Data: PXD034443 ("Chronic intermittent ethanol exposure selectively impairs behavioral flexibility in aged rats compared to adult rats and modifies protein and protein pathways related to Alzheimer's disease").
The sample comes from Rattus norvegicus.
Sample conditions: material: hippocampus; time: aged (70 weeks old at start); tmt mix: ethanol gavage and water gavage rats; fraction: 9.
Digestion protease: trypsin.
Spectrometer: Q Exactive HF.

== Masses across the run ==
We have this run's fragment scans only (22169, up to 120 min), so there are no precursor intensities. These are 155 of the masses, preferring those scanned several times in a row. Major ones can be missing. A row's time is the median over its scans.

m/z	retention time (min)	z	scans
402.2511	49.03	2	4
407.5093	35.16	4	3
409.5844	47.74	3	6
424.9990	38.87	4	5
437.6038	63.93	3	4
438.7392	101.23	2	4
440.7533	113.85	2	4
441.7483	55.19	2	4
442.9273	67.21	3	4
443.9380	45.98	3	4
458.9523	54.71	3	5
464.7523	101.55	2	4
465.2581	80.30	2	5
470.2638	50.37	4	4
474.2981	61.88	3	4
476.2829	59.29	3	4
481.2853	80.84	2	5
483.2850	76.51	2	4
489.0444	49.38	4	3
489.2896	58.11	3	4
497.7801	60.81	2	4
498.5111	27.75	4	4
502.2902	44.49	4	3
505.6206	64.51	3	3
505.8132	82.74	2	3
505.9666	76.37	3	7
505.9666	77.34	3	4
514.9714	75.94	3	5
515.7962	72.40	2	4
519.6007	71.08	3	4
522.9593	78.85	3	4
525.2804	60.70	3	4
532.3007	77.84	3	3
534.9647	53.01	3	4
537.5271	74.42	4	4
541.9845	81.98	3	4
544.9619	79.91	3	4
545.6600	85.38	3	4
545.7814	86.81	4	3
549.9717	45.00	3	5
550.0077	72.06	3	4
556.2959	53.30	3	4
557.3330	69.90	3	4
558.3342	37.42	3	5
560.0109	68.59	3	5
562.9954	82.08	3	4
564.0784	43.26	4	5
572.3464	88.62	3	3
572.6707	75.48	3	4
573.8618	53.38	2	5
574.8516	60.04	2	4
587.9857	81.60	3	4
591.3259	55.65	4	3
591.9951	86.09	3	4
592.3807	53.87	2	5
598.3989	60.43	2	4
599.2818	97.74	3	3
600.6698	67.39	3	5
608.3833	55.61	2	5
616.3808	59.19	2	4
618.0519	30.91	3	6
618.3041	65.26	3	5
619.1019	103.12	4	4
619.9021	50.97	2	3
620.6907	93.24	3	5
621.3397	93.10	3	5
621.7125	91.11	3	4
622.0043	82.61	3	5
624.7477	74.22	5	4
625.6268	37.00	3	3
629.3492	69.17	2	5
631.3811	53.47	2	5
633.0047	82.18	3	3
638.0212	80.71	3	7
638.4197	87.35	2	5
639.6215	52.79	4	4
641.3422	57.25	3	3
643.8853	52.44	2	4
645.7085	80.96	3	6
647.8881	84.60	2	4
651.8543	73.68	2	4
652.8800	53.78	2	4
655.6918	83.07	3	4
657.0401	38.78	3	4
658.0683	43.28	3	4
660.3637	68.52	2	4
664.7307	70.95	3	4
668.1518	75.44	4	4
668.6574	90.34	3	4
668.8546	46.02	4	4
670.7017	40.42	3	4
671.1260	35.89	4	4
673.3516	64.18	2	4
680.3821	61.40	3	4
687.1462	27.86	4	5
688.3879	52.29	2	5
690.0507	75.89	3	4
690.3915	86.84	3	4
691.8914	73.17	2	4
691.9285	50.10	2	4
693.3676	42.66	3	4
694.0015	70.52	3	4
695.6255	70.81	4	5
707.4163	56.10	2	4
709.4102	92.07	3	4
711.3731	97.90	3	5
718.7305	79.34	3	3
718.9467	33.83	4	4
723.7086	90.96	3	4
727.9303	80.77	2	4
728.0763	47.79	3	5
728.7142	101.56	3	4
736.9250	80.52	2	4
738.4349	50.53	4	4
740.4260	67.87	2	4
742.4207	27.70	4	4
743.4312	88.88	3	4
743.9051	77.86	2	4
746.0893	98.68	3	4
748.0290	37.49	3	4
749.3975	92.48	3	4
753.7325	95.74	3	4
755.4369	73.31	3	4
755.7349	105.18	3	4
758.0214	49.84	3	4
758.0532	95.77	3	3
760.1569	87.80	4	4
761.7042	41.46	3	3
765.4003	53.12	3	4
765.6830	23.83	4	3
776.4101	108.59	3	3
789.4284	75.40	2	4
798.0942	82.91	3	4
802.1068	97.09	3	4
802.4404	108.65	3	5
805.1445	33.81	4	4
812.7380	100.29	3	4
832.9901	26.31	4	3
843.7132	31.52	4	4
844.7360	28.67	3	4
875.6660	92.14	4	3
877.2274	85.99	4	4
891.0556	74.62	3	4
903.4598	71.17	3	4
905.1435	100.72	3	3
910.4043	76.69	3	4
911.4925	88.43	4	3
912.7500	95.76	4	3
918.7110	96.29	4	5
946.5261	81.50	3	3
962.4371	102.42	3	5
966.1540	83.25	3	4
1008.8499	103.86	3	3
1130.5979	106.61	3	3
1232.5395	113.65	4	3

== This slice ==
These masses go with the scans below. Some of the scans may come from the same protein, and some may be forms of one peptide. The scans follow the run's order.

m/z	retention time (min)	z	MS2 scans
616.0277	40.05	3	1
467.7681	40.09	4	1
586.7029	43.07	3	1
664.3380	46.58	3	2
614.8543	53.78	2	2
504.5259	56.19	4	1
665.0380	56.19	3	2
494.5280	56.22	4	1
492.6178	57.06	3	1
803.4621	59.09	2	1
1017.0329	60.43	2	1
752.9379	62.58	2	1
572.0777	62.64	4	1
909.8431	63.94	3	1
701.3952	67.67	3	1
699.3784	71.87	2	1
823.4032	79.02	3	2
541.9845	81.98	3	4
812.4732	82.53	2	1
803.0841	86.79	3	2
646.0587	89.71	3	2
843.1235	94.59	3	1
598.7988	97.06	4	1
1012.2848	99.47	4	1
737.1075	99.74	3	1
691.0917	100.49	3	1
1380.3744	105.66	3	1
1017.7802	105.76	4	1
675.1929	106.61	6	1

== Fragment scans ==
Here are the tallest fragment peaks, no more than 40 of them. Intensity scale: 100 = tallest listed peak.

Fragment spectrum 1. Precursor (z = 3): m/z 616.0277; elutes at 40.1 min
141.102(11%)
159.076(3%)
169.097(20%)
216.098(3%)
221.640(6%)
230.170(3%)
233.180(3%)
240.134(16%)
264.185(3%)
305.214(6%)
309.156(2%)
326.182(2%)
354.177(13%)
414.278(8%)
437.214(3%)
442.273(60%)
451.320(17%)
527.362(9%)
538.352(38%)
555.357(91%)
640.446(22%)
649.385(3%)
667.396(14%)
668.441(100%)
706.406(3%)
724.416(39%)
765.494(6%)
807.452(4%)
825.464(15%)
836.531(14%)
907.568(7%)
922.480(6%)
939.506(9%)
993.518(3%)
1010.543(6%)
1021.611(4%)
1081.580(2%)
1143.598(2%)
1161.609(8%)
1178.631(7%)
ID: (tmtpro)-HLIPAANTGESK(tmtpro) (prob. 99%)
Fragment annotation: 141.102 is internal PA-CO; 159.076 is internal TG; 169.097 is internal PA; 216.098 is internal NT; 221.640 is b_1 2+; 240.134 is internal PAA; 305.214 is cleaved tag; 354.177 is internal PAAN; 414.278 is a_1; 442.273 is b_1; 451.320 is y_1; 527.362 is a_2; 538.352 is y_2; 555.357 is b_2; 640.446 is a_3; 649.385 is y_3-H2O; 667.396 is y_3; 668.441 is b_3; 706.406 is y_4-H2O; 724.416 is y_4; 765.494 is b_4; 807.452 is y_5-H2O; 825.464 is y_5; 836.531 is b_5; 907.568 is b_6; 922.480 is y_6-NH3; 939.506 is y_6; 993.518 is y_7-NH3; 1010.543 is y_7; 1021.611 is b_7; 1081.580 is y_8; 1161.609 is y_9-NH3; 1178.631 is y_9

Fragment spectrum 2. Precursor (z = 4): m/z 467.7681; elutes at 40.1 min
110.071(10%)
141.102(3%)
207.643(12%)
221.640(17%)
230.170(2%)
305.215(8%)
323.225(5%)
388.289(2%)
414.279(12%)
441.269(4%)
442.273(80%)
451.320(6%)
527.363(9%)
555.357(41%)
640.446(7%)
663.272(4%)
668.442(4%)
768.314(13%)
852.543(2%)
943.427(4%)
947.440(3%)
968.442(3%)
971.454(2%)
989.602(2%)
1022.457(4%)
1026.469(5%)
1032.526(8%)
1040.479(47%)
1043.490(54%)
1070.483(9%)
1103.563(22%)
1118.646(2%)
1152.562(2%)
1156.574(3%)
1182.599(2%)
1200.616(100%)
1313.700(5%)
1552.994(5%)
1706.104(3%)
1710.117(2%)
Compared with scan 1, this peptide measures about 21.98 Da heavier. Shared peaks include scan 1's b_1, b_1 2+, b_2, b_3 and y_1. Shifted by that mass: that scan's y_7 to 1032.526, y_8 to 1103.563, y_9 to 1200.616.
ID: (tmtpro)-HLIPAANTGESK(tmtpro), carrying a sodium ion in place of a proton (+21.982 Da) at an undetermined site (prob. 90%)
Fragment annotation: 110.071 is H immonium; 221.640 is b_1 2+; 305.215 is cleaved tag; 414.279 is a_1; 442.273 is b_1; 451.320 is y_1; 527.363 is a_2; 555.357 is b_2; 640.446 is a_3; 668.442 is b_3; 1032.526 is y_7; 1103.563 is y_8; 1182.599 is y_9-H2O; 1200.616 is y_9; 1313.700 is y_10

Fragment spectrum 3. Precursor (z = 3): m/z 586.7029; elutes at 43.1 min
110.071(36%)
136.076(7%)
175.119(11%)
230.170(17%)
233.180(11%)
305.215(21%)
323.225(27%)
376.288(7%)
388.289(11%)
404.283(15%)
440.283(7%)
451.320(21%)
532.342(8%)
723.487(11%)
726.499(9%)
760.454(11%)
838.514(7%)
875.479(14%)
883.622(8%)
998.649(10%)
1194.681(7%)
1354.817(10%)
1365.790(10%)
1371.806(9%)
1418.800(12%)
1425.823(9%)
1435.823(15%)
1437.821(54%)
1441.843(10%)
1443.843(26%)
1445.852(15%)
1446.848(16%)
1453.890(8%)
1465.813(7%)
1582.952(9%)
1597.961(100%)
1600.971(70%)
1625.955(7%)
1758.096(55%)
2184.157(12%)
ID: (tmtpro)-VQLDDK(tmtpro)K(tmtpro) (prob. 85%)
Fragment annotation: 305.215 is cleaved tag; 376.288 is a_1; 404.283 is b_1; 451.320 is y_1; 532.342 is b_2; 760.454 is b_4; 875.479 is b_5; 883.622 is y_2; 998.649 is y_3; 1354.817 is y_6; 1758.096 is precursor

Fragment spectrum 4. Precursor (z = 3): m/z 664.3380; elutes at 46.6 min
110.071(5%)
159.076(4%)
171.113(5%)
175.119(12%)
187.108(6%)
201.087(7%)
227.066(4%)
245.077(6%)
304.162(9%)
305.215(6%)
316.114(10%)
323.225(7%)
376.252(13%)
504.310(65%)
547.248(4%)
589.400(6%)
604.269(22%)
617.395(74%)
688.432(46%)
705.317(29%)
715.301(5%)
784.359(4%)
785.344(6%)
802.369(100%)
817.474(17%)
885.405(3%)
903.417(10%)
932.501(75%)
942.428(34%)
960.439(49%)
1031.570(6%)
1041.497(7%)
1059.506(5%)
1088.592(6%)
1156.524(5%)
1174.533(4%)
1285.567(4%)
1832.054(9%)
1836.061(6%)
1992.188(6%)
ID: (tmtpro)-AQLAEDVGTPTGGGEER (prob. 99%)
Fragment annotation: 159.076 is internal GT; 175.119 is y_1; 201.087 is internal AE; 227.066 is internal ED-H2O; 245.077 is internal ED; 304.162 is y_2; 305.215 is cleaved tag; 316.114 is internal AED; 376.252 is b_1; 504.310 is b_2; 547.248 is y_5; 589.400 is a_3; 604.269 is y_6; 617.395 is b_3; 688.432 is b_4; 705.317 is y_7; 784.359 is y_8-H2O; 785.344 is y_8-NH3; 802.369 is y_8; 817.474 is b_5; 885.405 is y_9-H2O; 903.417 is y_9; 932.501 is b_6; 942.428 is y_10-H2O; 960.439 is y_10; 1031.570 is b_7; 1041.497 is y_11-H2O; 1059.506 is y_11; 1088.592 is b_8; 1156.524 is y_12-H2O; 1174.533 is y_12; 1285.567 is y_13-H2O

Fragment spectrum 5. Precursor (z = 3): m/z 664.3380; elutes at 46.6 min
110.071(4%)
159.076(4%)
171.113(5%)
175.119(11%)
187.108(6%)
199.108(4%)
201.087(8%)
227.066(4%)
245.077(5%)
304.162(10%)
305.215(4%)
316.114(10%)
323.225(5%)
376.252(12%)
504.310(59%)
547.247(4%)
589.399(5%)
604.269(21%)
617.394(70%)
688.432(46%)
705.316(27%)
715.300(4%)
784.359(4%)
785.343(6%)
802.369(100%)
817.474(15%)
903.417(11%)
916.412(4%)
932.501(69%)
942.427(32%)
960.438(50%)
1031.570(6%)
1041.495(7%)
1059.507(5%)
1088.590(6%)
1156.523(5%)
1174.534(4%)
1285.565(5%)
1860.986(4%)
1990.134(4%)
Same precursor as scan 4 and at about the same time. Shared peaks include that scan's y_5, y_6, y_7, y_8, y_9, y_10, y_11 and y_12.
ID: (tmtpro)-AQLAEDVGTPTGGGEER (prob. 99%)
Fragment annotation: 159.076 is internal GT; 171.113 is internal TP-CO; 175.119 is y_1; 199.108 is internal TP; 201.087 is internal AE; 227.066 is internal ED-H2O; 245.077 is internal ED; 304.162 is y_2; 305.215 is cleaved tag; 316.114 is internal AED; 376.252 is b_1; 504.310 is b_2; 547.247 is y_5; 589.399 is a_3; 604.269 is y_6; 617.394 is b_3; 688.432 is b_4; 705.316 is y_7; 784.359 is y_8-H2O; 785.343 is y_8-NH3; 802.369 is y_8; 817.474 is b_5; 903.417 is y_9; 932.501 is b_6; 942.427 is y_10-H2O; 960.438 is y_10; 1031.570 is b_7; 1041.495 is y_11-H2O; 1059.507 is y_11; 1088.590 is b_8; 1156.523 is y_12-H2O; 1174.534 is y_12; 1285.565 is y_13-H2O

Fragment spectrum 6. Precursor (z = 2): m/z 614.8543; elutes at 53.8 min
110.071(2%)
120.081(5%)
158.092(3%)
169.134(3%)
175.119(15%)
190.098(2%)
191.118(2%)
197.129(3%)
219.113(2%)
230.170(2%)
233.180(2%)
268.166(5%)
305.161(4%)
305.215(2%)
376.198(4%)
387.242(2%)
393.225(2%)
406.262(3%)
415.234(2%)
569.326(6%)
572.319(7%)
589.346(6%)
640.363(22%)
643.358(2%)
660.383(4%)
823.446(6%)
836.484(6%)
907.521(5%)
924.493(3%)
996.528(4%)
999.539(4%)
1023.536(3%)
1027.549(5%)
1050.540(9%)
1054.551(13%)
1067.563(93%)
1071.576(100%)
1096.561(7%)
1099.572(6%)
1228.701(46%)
ID: (tmtpro)-TYAPVAFR (prob. 99%)
Fragment annotation: 120.081 is F immonium; 158.092 is y_1-NH3; 175.119 is y_1; 268.166 is internal APV; 305.161 is y_2-NH3; 305.215 is cleaved tag; 376.198 is y_3-NH3; 393.225 is y_3; 406.262 is b_1; 415.234 is internal PVAF; 569.326 is b_2; 572.319 is y_5-NH3; 589.346 is y_5; 640.363 is b_3; 643.358 is y_6-NH3; 660.383 is y_6; 823.446 is y_7; 836.484 is b_5; 907.521 is b_6; 1228.701 is precursor

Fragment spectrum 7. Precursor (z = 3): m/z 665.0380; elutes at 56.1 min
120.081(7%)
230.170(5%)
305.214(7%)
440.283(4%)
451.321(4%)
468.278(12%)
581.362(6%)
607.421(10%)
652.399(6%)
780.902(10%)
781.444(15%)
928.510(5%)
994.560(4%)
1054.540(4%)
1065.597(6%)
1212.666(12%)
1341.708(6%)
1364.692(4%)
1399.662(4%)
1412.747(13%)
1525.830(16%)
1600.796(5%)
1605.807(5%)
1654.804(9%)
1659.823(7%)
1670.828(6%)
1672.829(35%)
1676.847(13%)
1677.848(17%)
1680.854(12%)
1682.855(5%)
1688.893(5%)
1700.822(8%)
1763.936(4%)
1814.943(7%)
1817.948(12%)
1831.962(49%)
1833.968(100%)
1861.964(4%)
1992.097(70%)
ID: (tmtpro)-YLAEFATGNDRK(tmtpro) (prob. 99%)
Fragment annotation: 120.081 is F immonium; 305.214 is cleaved tag; 440.283 is a_1; 451.321 is y_1; 468.278 is b_1; 581.362 is b_2; 607.421 is y_2; 652.399 is b_3; 781.444 is b_4; 928.510 is b_5; 994.560 is y_6; 1065.597 is y_7; 1212.666 is y_8; 1341.708 is y_9; 1412.747 is y_10; 1525.830 is y_11

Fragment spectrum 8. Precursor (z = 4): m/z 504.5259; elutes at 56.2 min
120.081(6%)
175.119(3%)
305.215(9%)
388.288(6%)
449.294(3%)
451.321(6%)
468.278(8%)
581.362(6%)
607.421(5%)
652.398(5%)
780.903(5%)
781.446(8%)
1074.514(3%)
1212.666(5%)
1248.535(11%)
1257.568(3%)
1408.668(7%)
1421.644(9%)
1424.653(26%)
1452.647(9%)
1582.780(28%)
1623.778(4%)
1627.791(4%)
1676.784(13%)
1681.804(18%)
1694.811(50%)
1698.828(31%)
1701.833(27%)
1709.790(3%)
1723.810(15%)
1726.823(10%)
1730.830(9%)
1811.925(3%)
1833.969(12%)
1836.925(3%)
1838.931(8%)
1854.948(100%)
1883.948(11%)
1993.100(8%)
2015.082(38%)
ID: (tmtpro)-YLAEFATGNDRK(tmtpro) + a sodium ion in place of a proton (+21.982 Da) (site open) (prob. 40%)
Fragment annotation: 120.081 is F immonium; 305.215 is cleaved tag; 451.321 is y_1; 468.278 is b_1; 581.362 is b_2; 607.421 is y_2; 652.398 is b_3; 1212.666 is y_8; 1408.668 is b_10; 2015.082 is precursor

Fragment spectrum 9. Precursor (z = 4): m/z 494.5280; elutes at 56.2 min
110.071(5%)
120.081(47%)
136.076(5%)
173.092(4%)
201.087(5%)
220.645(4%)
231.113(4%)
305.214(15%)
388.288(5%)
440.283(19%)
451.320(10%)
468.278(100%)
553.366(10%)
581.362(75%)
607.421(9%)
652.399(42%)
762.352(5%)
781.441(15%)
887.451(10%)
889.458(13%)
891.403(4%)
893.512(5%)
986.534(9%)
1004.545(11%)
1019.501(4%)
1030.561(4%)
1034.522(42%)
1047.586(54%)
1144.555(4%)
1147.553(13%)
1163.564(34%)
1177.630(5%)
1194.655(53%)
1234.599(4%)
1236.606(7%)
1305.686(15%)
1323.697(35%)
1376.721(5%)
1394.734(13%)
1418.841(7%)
Against scan 7, the neutral mass is about 18.01 Da lighter. Recurring here: scan 7's b_1, b_2, b_3, b_4, y_1 and y_2. Shifted by that mass: that scan's y_7 to 1047.586, y_8 to 1194.655, y_9 to 1323.697, y_10 to 1394.734.
ID: (tmtpro)-YLAEFAT(-h2o)GNDRK(tmtpro) (prob. 85%)
Fragment annotation: 120.081 is F immonium; 136.076 is Y immonium; 173.092 is internal AE-CO; 201.087 is internal AE; 305.214 is cleaved tag; 440.283 is a_1; 451.320 is y_1; 468.278 is b_1; 553.366 is a_2; 581.362 is b_2; 607.421 is y_2; 652.399 is b_3; 781.441 is b_4; 893.512 is y_5; 1030.561 is y_7-NH3; 1047.586 is y_7; 1177.630 is y_8-NH3; 1194.655 is y_8; 1305.686 is y_9-H2O; 1323.697 is y_9; 1376.721 is y_10-H2O; 1394.734 is y_10

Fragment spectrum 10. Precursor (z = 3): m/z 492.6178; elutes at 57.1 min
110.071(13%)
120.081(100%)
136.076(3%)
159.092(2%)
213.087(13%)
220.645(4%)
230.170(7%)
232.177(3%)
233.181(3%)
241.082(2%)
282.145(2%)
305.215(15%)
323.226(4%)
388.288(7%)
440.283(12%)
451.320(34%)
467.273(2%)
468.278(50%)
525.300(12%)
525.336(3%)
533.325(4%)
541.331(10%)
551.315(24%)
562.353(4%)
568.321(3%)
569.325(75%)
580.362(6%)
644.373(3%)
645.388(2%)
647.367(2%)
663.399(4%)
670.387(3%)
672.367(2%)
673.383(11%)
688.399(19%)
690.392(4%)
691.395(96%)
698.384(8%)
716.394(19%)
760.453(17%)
ID: (tmtpro)-YTFPT(-h2o)EK(tmtpro) (prob. 90%)
Fragment annotation: 120.081 is F immonium; 136.076 is Y immonium; 213.087 is internal T(-h2o)E; 305.215 is cleaved tag; 440.283 is a_1; 451.320 is y_1; 468.278 is b_1; 541.331 is a_2; 551.315 is b_2-H2O; 562.353 is y_2-H2O; 569.325 is b_2; 580.362 is y_2; 645.388 is y_3-H2O; 663.399 is y_3; 688.399 is a_3; 698.384 is b_3-H2O; 716.394 is b_3; 760.453 is y_4

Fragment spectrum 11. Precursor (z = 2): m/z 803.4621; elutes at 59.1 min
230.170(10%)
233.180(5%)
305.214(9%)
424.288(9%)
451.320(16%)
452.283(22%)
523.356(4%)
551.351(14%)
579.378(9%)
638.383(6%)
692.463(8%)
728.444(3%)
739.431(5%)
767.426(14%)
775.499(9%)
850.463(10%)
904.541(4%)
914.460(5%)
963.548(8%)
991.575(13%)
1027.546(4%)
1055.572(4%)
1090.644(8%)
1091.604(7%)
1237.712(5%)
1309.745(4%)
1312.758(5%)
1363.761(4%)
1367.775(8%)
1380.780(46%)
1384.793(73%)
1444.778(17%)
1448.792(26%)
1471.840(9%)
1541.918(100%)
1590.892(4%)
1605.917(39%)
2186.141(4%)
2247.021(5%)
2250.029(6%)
ID: (tmtpro)-FVSEM(ox)LQK(tmtpro) (prob. 99%)
Fragment annotation: 305.214 is cleaved tag; 424.288 is a_1; 451.320 is y_1; 452.283 is b_1; 523.356 is a_2; 551.351 is b_2; 579.378 is y_2; 638.383 is b_3; 692.463 is y_3; 739.431 is a_4; 767.426 is b_4; 775.499 is y_4-CH4SO; 850.463 is b_5-CH4SO; 904.541 is y_5-CH4SO; 914.460 is b_5; 963.548 is b_6-CH4SO; 991.575 is y_6-CH4SO; 1027.546 is b_6; 1055.572 is y_6; 1090.644 is y_7-CH4SO; 1091.604 is b_7-CH4SO; 1605.917 is precursor

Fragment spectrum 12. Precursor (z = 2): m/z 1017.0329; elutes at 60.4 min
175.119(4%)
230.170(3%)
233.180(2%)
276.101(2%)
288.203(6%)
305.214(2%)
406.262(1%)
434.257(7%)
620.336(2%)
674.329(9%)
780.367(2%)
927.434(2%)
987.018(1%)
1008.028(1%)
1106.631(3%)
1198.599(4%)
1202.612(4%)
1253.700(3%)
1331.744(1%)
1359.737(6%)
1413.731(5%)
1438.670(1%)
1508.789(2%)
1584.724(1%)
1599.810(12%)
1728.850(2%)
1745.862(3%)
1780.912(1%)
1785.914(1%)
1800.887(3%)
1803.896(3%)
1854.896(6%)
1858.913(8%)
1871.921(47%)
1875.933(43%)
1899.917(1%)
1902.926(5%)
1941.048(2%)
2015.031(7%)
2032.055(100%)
ID: (tmtpro)-EWC(cam)FK(tmtpro)PC(cam)EIR (prob. 99%)
Fragment annotation: 175.119 is y_1; 288.203 is y_2; 305.214 is cleaved tag; 406.262 is a_1; 434.257 is b_1; 620.336 is b_2; 674.329 is y_5; 780.367 is b_3; 927.434 is b_4; 1008.028 is precursor-H2O 2+; 1106.631 is y_6; 1253.700 is y_7; 1331.744 is a_5; 1359.737 is b_5; 1413.731 is y_8; 1599.810 is y_9; 1728.850 is b_8-NH3; 1745.862 is b_8

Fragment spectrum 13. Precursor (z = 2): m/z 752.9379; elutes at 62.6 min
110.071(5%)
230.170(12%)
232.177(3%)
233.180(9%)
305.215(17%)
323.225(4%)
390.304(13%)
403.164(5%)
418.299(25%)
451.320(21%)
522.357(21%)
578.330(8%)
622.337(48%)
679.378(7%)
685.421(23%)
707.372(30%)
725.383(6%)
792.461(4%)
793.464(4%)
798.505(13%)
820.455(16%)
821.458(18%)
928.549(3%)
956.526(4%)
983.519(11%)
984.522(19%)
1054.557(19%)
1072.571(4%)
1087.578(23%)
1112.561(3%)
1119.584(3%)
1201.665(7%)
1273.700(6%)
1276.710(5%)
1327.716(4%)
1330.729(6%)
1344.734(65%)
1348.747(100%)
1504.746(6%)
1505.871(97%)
ID: (tmtpro)-LC(cam)ELYAK(tmtpro) (prob. 50%) / (tmtpro)-IC(cam)ELYAK(tmtpro) (prob. 50%)
Fragment annotation under the best match: 305.215 is cleaved tag; 390.304 is a_1; 403.164 is internal C(cam)EL; 418.299 is b_1; 451.320 is y_1; 522.357 is y_2; 578.330 is b_2; 679.378 is a_3; 685.421 is y_3; 707.372 is b_3; 792.461 is a_4; 798.505 is y_4; 820.455 is b_4; 983.519 is b_5; 1054.557 is b_6; 1087.578 is y_6

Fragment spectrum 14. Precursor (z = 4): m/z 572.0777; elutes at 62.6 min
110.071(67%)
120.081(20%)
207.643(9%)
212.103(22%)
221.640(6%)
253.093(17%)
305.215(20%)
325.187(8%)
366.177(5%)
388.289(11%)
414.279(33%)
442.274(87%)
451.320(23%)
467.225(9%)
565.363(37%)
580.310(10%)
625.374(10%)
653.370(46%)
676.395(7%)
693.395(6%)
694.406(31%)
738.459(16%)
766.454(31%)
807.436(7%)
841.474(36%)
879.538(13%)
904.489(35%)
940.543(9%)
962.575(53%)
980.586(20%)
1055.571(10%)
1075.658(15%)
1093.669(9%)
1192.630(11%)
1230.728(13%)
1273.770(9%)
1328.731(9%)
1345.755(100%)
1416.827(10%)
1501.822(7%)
ID: (tmtpro)-HPNIITLHDVFENK(tmtpro) (prob. 99%)
Fragment annotation: 110.071 is H immonium; 120.081 is F immonium; 212.103 is internal PN; 221.640 is b_1 2+; 253.093 is internal HD; 305.215 is cleaved tag; 325.187 is internal PNI; 366.177 is internal LHD; 414.279 is a_1; 442.274 is b_1; 451.320 is y_1; 467.225 is internal TLHD; 565.363 is y_2; 625.374 is a_3; 653.370 is b_3; 676.395 is y_3-H2O; 694.406 is y_3; 738.459 is a_4; 766.454 is b_4; 841.474 is y_4; 879.538 is b_5; 940.543 is y_5; 962.575 is b_6-H2O; 980.586 is b_6; 1055.571 is y_6; 1075.658 is b_7-H2O; 1093.669 is b_7; 1192.630 is y_7; 1230.728 is b_8; 1328.731 is b_9-NH3; 1345.755 is b_9; 1501.822 is y_10-H2O

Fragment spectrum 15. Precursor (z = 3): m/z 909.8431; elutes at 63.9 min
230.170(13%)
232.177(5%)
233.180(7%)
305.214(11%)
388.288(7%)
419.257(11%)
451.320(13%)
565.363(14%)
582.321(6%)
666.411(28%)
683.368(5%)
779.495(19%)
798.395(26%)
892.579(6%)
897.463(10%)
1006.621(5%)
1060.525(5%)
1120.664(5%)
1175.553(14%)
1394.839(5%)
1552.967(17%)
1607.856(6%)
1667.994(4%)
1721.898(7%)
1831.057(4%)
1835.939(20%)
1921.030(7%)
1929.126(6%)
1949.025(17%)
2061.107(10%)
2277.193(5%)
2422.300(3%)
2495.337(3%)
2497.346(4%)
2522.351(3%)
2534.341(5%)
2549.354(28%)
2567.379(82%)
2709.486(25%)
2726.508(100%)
ID: (tmtpro)-NYTDVYDK(tmtpro)NNLLTNK(tmtpro) (prob. 99%)
Fragment annotation: 305.214 is cleaved tag; 419.257 is b_1; 451.320 is y_1; 565.363 is y_2; 582.321 is b_2; 666.411 is y_3; 683.368 is b_3; 779.495 is y_4; 798.395 is b_4; 892.579 is y_5; 897.463 is b_5; 1006.621 is y_6; 1060.525 is b_6; 1120.664 is y_7; 1175.553 is b_7; 1552.967 is y_8; 1607.856 is b_8; 1667.994 is y_9; 1721.898 is b_9; 1831.057 is y_10; 1835.939 is b_10; 1921.030 is a_11; 1949.025 is b_11; 2277.193 is b_14

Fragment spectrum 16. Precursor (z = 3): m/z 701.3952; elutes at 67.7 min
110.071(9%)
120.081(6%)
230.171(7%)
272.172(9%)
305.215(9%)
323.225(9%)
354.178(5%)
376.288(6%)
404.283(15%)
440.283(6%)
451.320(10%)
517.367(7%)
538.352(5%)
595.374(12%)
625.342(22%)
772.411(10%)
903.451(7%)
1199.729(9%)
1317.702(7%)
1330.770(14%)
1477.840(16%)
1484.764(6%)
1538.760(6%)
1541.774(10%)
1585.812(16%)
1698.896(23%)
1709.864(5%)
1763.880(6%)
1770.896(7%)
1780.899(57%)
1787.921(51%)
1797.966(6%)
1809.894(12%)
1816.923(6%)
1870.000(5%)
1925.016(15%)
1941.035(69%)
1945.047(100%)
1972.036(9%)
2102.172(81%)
ID: no peptide assigned

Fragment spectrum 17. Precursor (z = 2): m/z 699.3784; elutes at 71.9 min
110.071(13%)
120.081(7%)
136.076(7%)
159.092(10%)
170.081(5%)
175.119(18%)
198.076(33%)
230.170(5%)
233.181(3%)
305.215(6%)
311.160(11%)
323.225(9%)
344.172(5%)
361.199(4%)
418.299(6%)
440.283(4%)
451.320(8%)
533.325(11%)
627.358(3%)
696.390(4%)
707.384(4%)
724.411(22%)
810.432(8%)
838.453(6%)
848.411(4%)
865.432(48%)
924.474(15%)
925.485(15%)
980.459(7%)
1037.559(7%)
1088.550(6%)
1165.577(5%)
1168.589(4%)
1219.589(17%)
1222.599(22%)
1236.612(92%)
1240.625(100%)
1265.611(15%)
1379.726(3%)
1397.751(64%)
ID: (tmtpro)-LDYNNLWR (prob. 99%)
Fragment annotation: 136.076 is Y immonium; 159.092 is W immonium; 175.119 is y_1; 305.215 is cleaved tag; 344.172 is y_2-NH3; 361.199 is y_2; 418.299 is b_1; 533.325 is b_2; 696.390 is b_3; 810.432 is b_4; 848.411 is y_6-NH3; 865.432 is y_6; 924.474 is b_5; 925.485 is b_5 isotope; 980.459 is y_7; 1037.559 is b_6; 1397.751 is precursor

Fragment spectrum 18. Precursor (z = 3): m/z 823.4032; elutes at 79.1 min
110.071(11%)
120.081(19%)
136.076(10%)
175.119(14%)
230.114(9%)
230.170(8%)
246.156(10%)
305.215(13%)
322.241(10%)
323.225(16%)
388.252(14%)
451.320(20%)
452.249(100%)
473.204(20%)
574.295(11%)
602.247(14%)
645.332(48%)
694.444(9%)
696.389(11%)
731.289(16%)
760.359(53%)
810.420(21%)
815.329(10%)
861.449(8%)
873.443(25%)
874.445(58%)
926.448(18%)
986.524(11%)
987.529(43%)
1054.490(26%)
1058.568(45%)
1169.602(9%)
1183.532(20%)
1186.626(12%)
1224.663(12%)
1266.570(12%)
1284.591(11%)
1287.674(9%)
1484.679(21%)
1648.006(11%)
ID: (tmtpro)-M(ox)PPYDEETQAIIDAAQEAR (prob. 90%)
Fragment annotation: 136.076 is Y immonium; 175.119 is y_1; 246.156 is y_2; 305.215 is cleaved tag; 452.249 is b_1; 473.204 is internal PPYD; 574.295 is y_5; 602.247 is internal PPYDE; 645.332 is y_6; 731.289 is internal PPYDEE; 760.359 is y_7; 873.443 is y_8; 986.524 is y_9

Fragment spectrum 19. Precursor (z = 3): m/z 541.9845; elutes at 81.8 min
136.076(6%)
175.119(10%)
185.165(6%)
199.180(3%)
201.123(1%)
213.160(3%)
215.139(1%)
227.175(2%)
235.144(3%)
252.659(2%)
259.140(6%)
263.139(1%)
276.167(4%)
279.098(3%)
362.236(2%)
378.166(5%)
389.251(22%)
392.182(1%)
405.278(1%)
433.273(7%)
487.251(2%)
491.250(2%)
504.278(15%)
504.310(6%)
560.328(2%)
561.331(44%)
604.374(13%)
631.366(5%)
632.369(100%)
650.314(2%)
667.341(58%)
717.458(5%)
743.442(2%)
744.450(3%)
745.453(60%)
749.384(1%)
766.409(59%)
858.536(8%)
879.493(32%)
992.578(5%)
ID: (tmtpro)-GAAGALLVYDITR (prob. 99%)
Fragment annotation: 136.076 is Y immonium; 175.119 is y_1; 185.165 is internal LV-CO; 199.180 is internal LL-CO; 213.160 is internal LV; 215.139 is internal IT; 227.175 is internal LL; 235.144 is internal VY-CO; 259.140 is y_2-NH3; 263.139 is internal VY; 276.167 is y_2; 279.098 is internal YD; 362.236 is b_1; 378.166 is internal VYD; 389.251 is y_3; 392.182 is internal YDI; 405.278 is a_2; 433.273 is b_2; 487.251 is y_4-NH3; 491.250 is internal LVYD; 504.278 is y_4; 504.310 is b_3; 561.331 is b_4; 604.374 is a_5; 632.369 is b_5; 650.314 is y_5-NH3; 667.341 is y_5; 717.458 is a_6; 745.453 is b_6; 749.384 is y_6-NH3; 766.409 is y_6; 858.536 is b_7; 879.493 is y_7; 992.578 is y_8

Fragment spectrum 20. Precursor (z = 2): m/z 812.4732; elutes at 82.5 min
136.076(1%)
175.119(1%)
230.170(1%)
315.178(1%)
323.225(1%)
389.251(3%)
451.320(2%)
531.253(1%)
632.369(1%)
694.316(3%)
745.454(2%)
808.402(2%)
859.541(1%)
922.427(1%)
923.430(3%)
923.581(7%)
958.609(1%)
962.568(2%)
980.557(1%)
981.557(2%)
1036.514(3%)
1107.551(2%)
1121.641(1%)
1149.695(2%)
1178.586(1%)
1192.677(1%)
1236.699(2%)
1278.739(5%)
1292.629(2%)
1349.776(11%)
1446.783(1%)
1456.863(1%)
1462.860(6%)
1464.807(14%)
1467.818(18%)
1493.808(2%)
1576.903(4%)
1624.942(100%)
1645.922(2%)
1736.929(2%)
The same neutral mass as scan 19, at another charge. Recurring here: scan 19's b_5, b_6, y_1 and y_3.
ID: (tmtpro)-GAAGALLVYDITR (prob. 90%)
Fragment annotation: 136.076 is Y immonium; 175.119 is y_1; 389.251 is y_3; 632.369 is b_5; 745.454 is b_6

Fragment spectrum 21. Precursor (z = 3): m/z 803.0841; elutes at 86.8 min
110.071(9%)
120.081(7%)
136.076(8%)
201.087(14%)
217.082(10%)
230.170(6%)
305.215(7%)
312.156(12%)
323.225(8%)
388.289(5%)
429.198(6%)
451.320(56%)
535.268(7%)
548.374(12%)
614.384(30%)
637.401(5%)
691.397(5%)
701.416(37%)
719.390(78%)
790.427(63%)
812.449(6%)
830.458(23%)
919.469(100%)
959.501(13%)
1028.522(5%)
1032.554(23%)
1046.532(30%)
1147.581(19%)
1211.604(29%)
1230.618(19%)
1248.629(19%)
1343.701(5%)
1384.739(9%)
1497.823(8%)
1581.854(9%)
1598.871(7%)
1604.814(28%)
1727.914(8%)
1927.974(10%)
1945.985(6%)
ID: (tmtpro)-DDAIAELDTLSEESYK(tmtpro) (prob. 99%)
Fragment annotation: 136.076 is Y immonium; 201.087 is internal AE; 217.082 is internal DT; 305.215 is cleaved tag; 429.198 is internal AELD; 451.320 is y_1; 535.268 is b_2; 614.384 is y_2; 691.397 is a_4; 701.416 is y_3; 719.390 is b_4; 790.427 is b_5; 812.449 is y_4-H2O; 830.458 is y_4; 919.469 is b_6; 959.501 is y_5; 1028.522 is y_6-H2O; 1032.554 is b_7; 1046.532 is y_6; 1147.581 is b_8; 1230.618 is b_9-H2O; 1248.629 is b_9; 1343.701 is b_10-H2O

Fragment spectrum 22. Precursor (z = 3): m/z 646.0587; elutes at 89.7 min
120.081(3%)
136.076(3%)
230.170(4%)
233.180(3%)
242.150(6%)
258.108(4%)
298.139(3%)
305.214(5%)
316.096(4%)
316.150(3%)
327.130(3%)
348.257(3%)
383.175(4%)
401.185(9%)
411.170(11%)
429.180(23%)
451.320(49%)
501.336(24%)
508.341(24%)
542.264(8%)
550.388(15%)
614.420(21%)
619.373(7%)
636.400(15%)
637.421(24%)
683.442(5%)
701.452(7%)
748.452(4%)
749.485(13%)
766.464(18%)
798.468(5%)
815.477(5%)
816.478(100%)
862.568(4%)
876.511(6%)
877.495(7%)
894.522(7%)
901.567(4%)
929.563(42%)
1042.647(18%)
ID: (tmtpro)-PVLSDILQESVK(tmtpro) (prob. 99%)
Fragment annotation: 242.150 is internal LQ; 258.108 is internal QE; 298.139 is internal LSD-H2O; 305.214 is cleaved tag; 316.150 is internal LSD; 451.320 is y_1; 501.336 is b_2; 550.388 is y_2; 614.420 is b_3; 637.421 is y_3; 683.442 is b_4-H2O; 701.452 is b_4; 748.452 is y_4-H2O; 766.464 is y_4; 798.468 is b_5-H2O; 816.478 is b_5; 876.511 is y_5-H2O; 877.495 is y_5-NH3; 894.522 is y_5; 901.567 is a_6; 929.563 is b_6; 1042.647 is b_7

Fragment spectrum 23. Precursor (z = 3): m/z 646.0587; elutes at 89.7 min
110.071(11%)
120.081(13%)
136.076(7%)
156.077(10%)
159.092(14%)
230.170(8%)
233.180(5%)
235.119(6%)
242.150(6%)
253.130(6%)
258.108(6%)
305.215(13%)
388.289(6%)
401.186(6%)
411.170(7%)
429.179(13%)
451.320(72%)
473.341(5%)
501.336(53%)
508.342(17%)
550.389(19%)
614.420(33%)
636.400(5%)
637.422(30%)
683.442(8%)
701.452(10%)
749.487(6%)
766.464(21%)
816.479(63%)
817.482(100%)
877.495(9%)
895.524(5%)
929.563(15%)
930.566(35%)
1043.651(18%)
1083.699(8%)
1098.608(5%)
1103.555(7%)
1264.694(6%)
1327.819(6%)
Same precursor as scan 22 and at about the same time. The peaks in common include scan 22's b_3, b_4, b_5, b_6, y_1, y_2, y_3 and y_4.
ID: (tmtpro)-PVLSDILQESVK(tmtpro) (prob. 99%)
Fragment annotation: 242.150 is internal LQ; 258.108 is internal QE; 305.215 is cleaved tag; 451.320 is y_1; 473.341 is a_2; 501.336 is b_2; 550.389 is y_2; 614.420 is b_3; 637.422 is y_3; 683.442 is b_4-H2O; 701.452 is b_4; 766.464 is y_4; 816.479 is b_5; 877.495 is y_5-NH3; 929.563 is b_6

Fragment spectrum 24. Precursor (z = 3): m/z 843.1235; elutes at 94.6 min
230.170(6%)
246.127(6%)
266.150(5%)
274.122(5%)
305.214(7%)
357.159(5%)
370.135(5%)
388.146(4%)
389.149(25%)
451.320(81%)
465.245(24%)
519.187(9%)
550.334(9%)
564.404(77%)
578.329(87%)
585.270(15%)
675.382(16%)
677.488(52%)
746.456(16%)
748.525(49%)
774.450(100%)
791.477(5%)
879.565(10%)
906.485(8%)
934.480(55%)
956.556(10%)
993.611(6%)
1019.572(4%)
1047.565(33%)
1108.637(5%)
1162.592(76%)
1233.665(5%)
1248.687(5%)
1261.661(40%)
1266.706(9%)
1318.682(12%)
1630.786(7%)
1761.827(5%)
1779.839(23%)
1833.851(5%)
ID: (tmtpro)-C(cam)LPVC(cam)IDVGTDNMALLK(tmtpro) (prob. 99%)
Fragment annotation: 246.127 is internal C(cam)I-CO; 274.122 is internal C(cam)I; 305.214 is cleaved tag; 357.159 is internal PVC(cam); 388.146 is internal GTDN; 389.149 is internal C(cam)ID; 451.320 is y_1; 465.245 is b_1; 550.334 is a_2; 564.404 is y_2; 578.329 is b_2; 585.270 is internal PVC(cam)ID; 675.382 is b_3; 677.488 is y_3; 746.456 is a_4; 748.525 is y_4; 774.450 is b_4; 879.565 is y_5; 906.485 is a_5; 934.480 is b_5; 993.611 is y_6; 1019.572 is a_6; 1047.565 is b_6; 1108.637 is y_7; 1162.592 is b_7; 1233.665 is a_8; 1248.687 is y_9-H2O; 1261.661 is b_8; 1266.706 is y_9; 1318.682 is b_9; 1630.786 is b_12-H2O; 1761.827 is b_13-H2O; 1779.839 is b_13; 1833.851 is b_14-NH3

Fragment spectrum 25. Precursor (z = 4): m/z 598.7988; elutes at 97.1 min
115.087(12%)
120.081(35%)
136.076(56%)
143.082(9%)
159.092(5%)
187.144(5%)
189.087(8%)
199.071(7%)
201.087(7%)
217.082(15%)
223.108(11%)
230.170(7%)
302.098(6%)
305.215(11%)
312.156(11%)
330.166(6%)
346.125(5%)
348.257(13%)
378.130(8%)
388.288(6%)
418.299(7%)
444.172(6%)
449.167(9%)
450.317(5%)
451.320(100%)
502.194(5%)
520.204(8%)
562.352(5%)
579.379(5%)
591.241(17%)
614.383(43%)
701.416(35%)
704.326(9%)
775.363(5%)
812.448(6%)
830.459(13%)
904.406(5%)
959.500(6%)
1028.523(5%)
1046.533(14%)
Relative to scan 21, this peptide measures about 15.06 Da lighter. Recurring here: scan 21's y_1, y_2, y_3, y_4, y_5 and y_6. Moved by the same mass: scan 21's b_2 to 520.204 (b_5 here), b_4 to 704.326 (b_7 here), b_5 to 775.363 (b_8 here), b_6 to 904.406 (b_9 here).
ID: AAFDDAIAELDTLSEESYK(tmtpro) (prob. 99%)
Fragment annotation: 115.087 is a_2; 120.081 is F immonium; 136.076 is Y immonium; 143.082 is b_2; 189.087 is internal DT-CO; 199.071 is internal DT-H2O; 201.087 is internal AE; 217.082 is internal DT; 302.098 is internal DDA; 305.215 is cleaved tag; 312.156 is internal LDT-H2O; 330.166 is internal LDT; 346.125 is internal SEE; 378.130 is internal FDD; 449.167 is internal AFDD; 451.320 is y_1; 502.194 is b_5-H2O; 520.204 is b_5; 591.241 is b_6; 614.383 is y_2; 701.416 is y_3; 704.326 is b_7; 775.363 is b_8; 812.448 is y_4-H2O; 830.459 is y_4; 904.406 is b_9; 959.500 is y_5; 1028.523 is y_6-H2O; 1046.533 is y_6

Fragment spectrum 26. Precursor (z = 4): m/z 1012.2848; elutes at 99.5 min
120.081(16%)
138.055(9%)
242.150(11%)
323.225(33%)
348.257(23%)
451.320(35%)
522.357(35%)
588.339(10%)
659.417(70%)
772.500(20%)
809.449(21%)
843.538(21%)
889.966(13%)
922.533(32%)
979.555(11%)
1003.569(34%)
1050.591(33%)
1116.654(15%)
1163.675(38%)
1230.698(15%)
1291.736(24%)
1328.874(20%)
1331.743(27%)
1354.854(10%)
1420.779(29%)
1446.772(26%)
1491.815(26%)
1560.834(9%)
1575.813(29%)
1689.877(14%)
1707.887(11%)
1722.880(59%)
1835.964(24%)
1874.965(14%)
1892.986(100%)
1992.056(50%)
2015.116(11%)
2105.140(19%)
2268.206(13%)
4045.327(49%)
ID: (tmtpro)-FQSAAIGALQEASEAYLVGLFEDTNLC(cam)AIHAK(tmtpro) (prob. 99%)
Fragment annotation: 120.081 is F immonium; 242.150 is internal LQ; 451.320 is y_1; 522.357 is y_2; 659.417 is y_3; 772.500 is y_4; 809.449 is b_5; 843.538 is y_5; 922.533 is b_6; 979.555 is b_7; 1003.569 is y_6; 1050.591 is b_8; 1116.654 is y_7; 1163.675 is b_9; 1230.698 is y_8; 1291.736 is b_10; 1331.743 is y_9; 1420.779 is b_11; 1446.772 is y_10; 1491.815 is b_12; 1560.834 is b_13-H2O; 1575.813 is y_11; 1689.877 is b_14-H2O; 1707.887 is b_14; 1722.880 is y_12; 1835.964 is y_13; 1874.965 is y_14-H2O; 1892.986 is y_14; 1992.056 is y_15; 2105.140 is y_16; 2268.206 is y_17

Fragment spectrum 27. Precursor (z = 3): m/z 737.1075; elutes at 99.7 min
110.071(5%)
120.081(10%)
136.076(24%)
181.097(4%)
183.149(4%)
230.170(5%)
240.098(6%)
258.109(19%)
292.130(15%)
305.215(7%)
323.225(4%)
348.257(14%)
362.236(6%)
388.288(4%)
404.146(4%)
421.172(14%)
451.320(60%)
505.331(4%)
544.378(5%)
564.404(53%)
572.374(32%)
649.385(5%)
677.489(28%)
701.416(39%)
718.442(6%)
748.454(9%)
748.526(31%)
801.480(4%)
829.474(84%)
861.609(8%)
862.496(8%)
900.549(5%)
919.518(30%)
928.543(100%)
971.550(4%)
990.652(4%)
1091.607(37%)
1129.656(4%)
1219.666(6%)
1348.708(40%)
ID: (tmtpro)-GPIEQVYQEIAILK(tmtpro) (prob. 99%)
Fragment annotation: 136.076 is Y immonium; 240.098 is internal EQ-H2O; 258.109 is internal EQ; 292.130 is internal YQ; 305.215 is cleaved tag; 362.236 is b_1; 421.172 is internal YQE; 451.320 is y_1; 544.378 is a_3; 564.404 is y_2; 572.374 is b_3; 677.489 is y_3; 701.416 is b_4; 748.526 is y_4; 801.480 is a_5; 829.474 is b_5; 861.609 is y_5; 900.549 is a_6; 928.543 is b_6; 990.652 is y_6; 1091.607 is b_7; 1219.666 is b_8; 1348.708 is b_9

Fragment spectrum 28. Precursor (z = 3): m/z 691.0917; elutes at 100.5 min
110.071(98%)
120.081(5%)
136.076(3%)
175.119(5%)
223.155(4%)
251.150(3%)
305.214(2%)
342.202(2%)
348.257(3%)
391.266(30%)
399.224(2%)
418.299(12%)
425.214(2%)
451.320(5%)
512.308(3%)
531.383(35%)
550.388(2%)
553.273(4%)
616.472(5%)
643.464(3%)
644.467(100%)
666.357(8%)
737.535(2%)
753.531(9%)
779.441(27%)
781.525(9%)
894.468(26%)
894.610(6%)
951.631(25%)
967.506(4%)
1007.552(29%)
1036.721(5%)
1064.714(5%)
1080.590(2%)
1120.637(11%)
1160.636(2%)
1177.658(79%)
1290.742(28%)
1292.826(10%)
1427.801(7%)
ID: (tmtpro)-LLLHIGIIDILQSYR (prob. 99%)
Fragment annotation: 110.071 is H immonium; 136.076 is Y immonium; 175.119 is y_1; 223.155 is internal LH-CO; 251.150 is internal LH; 305.214 is cleaved tag; 342.202 is internal IID; 391.266 is b_4 2+; 399.224 is internal GIID; 418.299 is b_1; 425.214 is y_3; 531.383 is b_2; 553.273 is y_4; 616.472 is a_3; 644.467 is b_3; 666.357 is y_5; 753.531 is a_4; 779.441 is y_6; 781.525 is b_4; 894.468 is y_7; 894.610 is b_5; 951.631 is b_6; 1007.552 is y_8; 1036.721 is a_7; 1064.714 is b_7; 1120.637 is y_9; 1160.636 is y_10-NH3; 1177.658 is y_10; 1290.742 is y_11; 1292.826 is b_9; 1427.801 is y_12

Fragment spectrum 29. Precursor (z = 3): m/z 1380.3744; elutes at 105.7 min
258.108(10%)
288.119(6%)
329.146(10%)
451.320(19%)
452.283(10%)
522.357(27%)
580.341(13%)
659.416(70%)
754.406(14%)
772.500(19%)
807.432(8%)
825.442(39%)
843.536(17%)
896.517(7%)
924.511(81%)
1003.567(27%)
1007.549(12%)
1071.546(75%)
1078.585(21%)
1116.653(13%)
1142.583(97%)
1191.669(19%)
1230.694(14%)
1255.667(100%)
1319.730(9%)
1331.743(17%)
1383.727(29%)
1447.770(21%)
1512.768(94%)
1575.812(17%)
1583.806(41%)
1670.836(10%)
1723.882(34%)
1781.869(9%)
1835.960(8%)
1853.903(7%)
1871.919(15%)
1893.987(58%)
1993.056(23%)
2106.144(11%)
ID: (tmtpro)-FQSSAVM(ox)ALQEASEAYLVGLFEDTNLC(cam)AIHAK(tmtpro) isolated at M+1 (prob. 80%)
Fragment annotation: 258.108 is internal QE; 288.119 is internal EAS; 329.146 is internal QEA; 451.320 is y_1; 452.283 is b_1; 522.357 is y_2; 580.341 is b_2; 659.416 is y_3; 754.406 is b_4; 772.500 is y_4; 807.432 is b_5-H2O; 825.442 is b_5; 843.536 is y_5; 896.517 is a_6; 924.511 is b_6; 1003.567 is y_6; 1007.549 is b_7-CH4SO; 1071.546 is b_7; 1078.585 is b_8-CH4SO; 1116.653 is y_7; 1142.583 is b_8; 1191.669 is b_9-CH4SO; 1230.694 is y_8; 1255.667 is b_9; 1319.730 is b_10-CH4SO; 1331.743 is y_9; 1383.727 is b_10; 1512.768 is b_11; 1575.812 is y_11; 1583.806 is b_12; 1670.836 is b_13; 1781.869 is b_14-H2O; 1835.960 is y_13; 1853.903 is b_15-NH3

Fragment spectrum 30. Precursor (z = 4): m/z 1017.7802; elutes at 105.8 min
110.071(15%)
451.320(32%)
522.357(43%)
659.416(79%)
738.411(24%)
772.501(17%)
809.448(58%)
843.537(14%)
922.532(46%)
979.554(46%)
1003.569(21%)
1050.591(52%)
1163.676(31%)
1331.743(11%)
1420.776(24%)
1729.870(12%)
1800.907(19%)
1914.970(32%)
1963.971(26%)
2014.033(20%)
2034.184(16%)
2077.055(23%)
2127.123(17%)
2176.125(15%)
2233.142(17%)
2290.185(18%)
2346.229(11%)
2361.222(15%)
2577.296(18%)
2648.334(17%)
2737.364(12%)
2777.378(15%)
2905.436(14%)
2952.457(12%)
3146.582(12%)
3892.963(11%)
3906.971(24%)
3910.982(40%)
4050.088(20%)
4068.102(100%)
Relative to scan 26, this peptide measures about 21.98 Da heavier. The peaks in common include that scan's b_11, y_1, y_2, y_3, y_4, y_5, y_6 and y_9. Shifted by that mass: that scan's b_14 to 1729.870.
ID: (tmtpro)-FQSAAIGALQEASEAYLVGLFEDTNLC(cam)AIHAK(tmtpro) and a sodium ion in place of a proton (+21.982 Da), position not fixed by the fragments (prob. 90%)
Fragment annotation: 110.071 is H immonium; 451.320 is y_1; 522.357 is y_2; 659.416 is y_3; 738.411 is b_4; 772.501 is y_4; 809.448 is b_5; 843.537 is y_5; 922.532 is b_6; 979.554 is b_7; 1003.569 is y_6; 1050.591 is b_8; 1163.676 is b_9; 1331.743 is y_9; 1420.776 is b_11; 1729.870 is b_14; 1800.907 is b_15; 1963.971 is b_16; 2077.055 is b_17; 2176.125 is b_18; 2233.142 is b_19; 2346.229 is b_20; 2577.296 is y_20; 2648.334 is y_21; 2737.364 is b_23; 2777.378 is y_22; 2905.436 is y_23; 2952.457 is b_25; 3146.582 is y_26; 4068.102 is precursor

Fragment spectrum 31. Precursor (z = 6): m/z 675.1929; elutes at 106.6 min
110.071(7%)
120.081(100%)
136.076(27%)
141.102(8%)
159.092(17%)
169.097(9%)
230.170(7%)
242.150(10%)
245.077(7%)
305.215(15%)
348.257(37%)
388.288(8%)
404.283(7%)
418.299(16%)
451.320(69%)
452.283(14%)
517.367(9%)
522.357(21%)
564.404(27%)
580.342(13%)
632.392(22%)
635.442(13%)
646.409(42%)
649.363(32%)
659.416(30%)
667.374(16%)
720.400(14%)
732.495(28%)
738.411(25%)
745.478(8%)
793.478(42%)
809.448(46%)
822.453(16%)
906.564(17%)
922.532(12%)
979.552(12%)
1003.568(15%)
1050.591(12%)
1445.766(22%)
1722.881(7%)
The same neutral mass as scan 26, at another charge, but 7 min later. Shared peaks include that scan's b_6, b_7, b_8, y_1, y_2, y_3, y_6 and y_12.
ID: (tmtpro)-FQSAAIGALQEASEAYLVGLFEDTNLC(cam)AIHAK(tmtpro) (prob. 90%)
Fragment annotation: 110.071 is H immonium; 120.081 is F immonium; 136.076 is Y immonium; 242.150 is internal LQ; 245.077 is internal ED; 305.215 is cleaved tag; 451.320 is y_1; 452.283 is b_1; 522.357 is y_2; 580.342 is b_2; 649.363 is b_3-H2O; 659.416 is y_3; 667.374 is b_3; 720.400 is b_4-H2O; 738.411 is b_4; 809.448 is b_5; 922.532 is b_6; 979.552 is b_7; 1003.568 is y_6; 1050.591 is b_8; 1722.881 is y_12

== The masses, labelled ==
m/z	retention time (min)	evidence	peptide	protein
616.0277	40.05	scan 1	(tmtpro)-HLIPAANTGESK(tmtpro)	Ywhae
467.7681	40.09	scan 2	(tmtpro)-HLIPAANTGESK(tmtpro), carrying a sodium ion in place of a proton (+21.982 Da) at an undetermined site	Ywhae
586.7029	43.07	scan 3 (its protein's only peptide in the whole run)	(tmtpro)-VQLDDK(tmtpro)K(tmtpro)	Dis3l (rests on one peptide)
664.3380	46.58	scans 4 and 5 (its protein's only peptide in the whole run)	(tmtpro)-AQLAEDVGTPTGGGEER	Pank1 (rests on one peptide)
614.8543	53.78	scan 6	(tmtpro)-TYAPVAFR	Pip5k1c (or a close relative)
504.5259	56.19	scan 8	(tmtpro)-YLAEFATGNDRK(tmtpro), carrying a sodium ion in place of a proton (+21.982 Da) at an undetermined site (only a guess)	Ywhae, if the peptide is right
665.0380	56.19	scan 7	(tmtpro)-YLAEFATGNDRK(tmtpro)	Ywhae
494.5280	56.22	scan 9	(tmtpro)-YLAEFAT(-h2o)GNDRK(tmtpro)	Ywhae
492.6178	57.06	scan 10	(tmtpro)-YTFPT(-h2o)EK(tmtpro)	Gda
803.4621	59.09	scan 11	(tmtpro)-FVSEM(ox)LQK(tmtpro)	Gda
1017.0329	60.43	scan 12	(tmtpro)-EWC(cam)FK(tmtpro)PC(cam)EIR	Gda
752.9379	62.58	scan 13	(tmtpro)-LC(cam)ELYAK(tmtpro) (I or L uncertain)	Maob (or a close relative)
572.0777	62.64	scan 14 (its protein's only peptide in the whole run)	(tmtpro)-HPNIITLHDVFENK(tmtpro)	Dapk3 (rests on one peptide)
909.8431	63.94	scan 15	(tmtpro)-NYTDVYDK(tmtpro)NNLLTNK(tmtpro)	Gda
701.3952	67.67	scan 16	no label	-
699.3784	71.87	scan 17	(tmtpro)-LDYNNLWR	Maob (or a close relative)
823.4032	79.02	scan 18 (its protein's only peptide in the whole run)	(tmtpro)-M(ox)PPYDEETQAIIDAAQEAR	Prkcsh (rests on one peptide)
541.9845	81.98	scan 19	(tmtpro)-GAAGALLVYDITR	Rab2b
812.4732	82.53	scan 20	(tmtpro)-GAAGALLVYDITR	Rab2b
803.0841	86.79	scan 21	(tmtpro)-DDAIAELDTLSEESYK(tmtpro)	Ywhae
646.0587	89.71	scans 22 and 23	(tmtpro)-PVLSDILQESVK(tmtpro)	Atp6v1h
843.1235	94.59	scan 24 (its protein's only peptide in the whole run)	(tmtpro)-C(cam)LPVC(cam)IDVGTDNMALLK(tmtpro)	Me2 (rests on one peptide)
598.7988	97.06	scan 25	AAFDDAIAELDTLSEESYK(tmtpro)	Ywhae
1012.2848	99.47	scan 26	(tmtpro)-FQSAAIGALQEASEAYLVGLFEDTNLC(cam)AIHAK(tmtpro)	H3-3b
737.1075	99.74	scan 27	(tmtpro)-GPIEQVYQEIAILK(tmtpro)	Camkk2
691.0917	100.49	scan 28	(tmtpro)-LLLHIGIIDILQSYR	Pip5k1c
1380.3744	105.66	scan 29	(tmtpro)-FQSSAVM(ox)ALQEASEAYLVGLFEDTNLC(cam)AIHAK(tmtpro) isolated at M+1 (uncertain)	a variant or close relative of H3-3b, if the peptide is right
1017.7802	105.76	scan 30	(tmtpro)-FQSAAIGALQEASEAYLVGLFEDTNLC(cam)AIHAK(tmtpro) plus a sodium ion in place of a proton (+21.982 Da), site not determined	H3-3b
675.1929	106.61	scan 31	(tmtpro)-FQSAAIGALQEASEAYLVGLFEDTNLC(cam)AIHAK(tmtpro)	H3-3b

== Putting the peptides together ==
- Scans 1, 2, 7, 9, 21 and 25: 4 peptides of 14-3-3 protein epsilon (Ywhae, P62260). These scans cover residues 107-118, 131-142 and 197-215 of its 255 residues. Scan 8 may belong here too.
- Scans 6 and 28: 2 peptides of Phosphatidylinositol 4-phosphate 5-kinase type-1 gamma (Pip5k1c, Q5I6B8). These scans cover residues 135-142 and 390-404 of its 688 residues. 1 of the peptides could also come from a close relative.
- Scans 10, 11, 12 and 15: 4 peptides of Guanine deaminase (Gda, Q9WTT6). These scans cover residues 57-66, 106-112, 194-201 and 260-274 of its 454 residues.
- Scans 13 and 17: 2 peptides of Amine oxidase [flavin-containing] B (Maob, P19643). These scans cover residues 113-120 and 364-370 of its 520 residues. Each could also come from a close relative.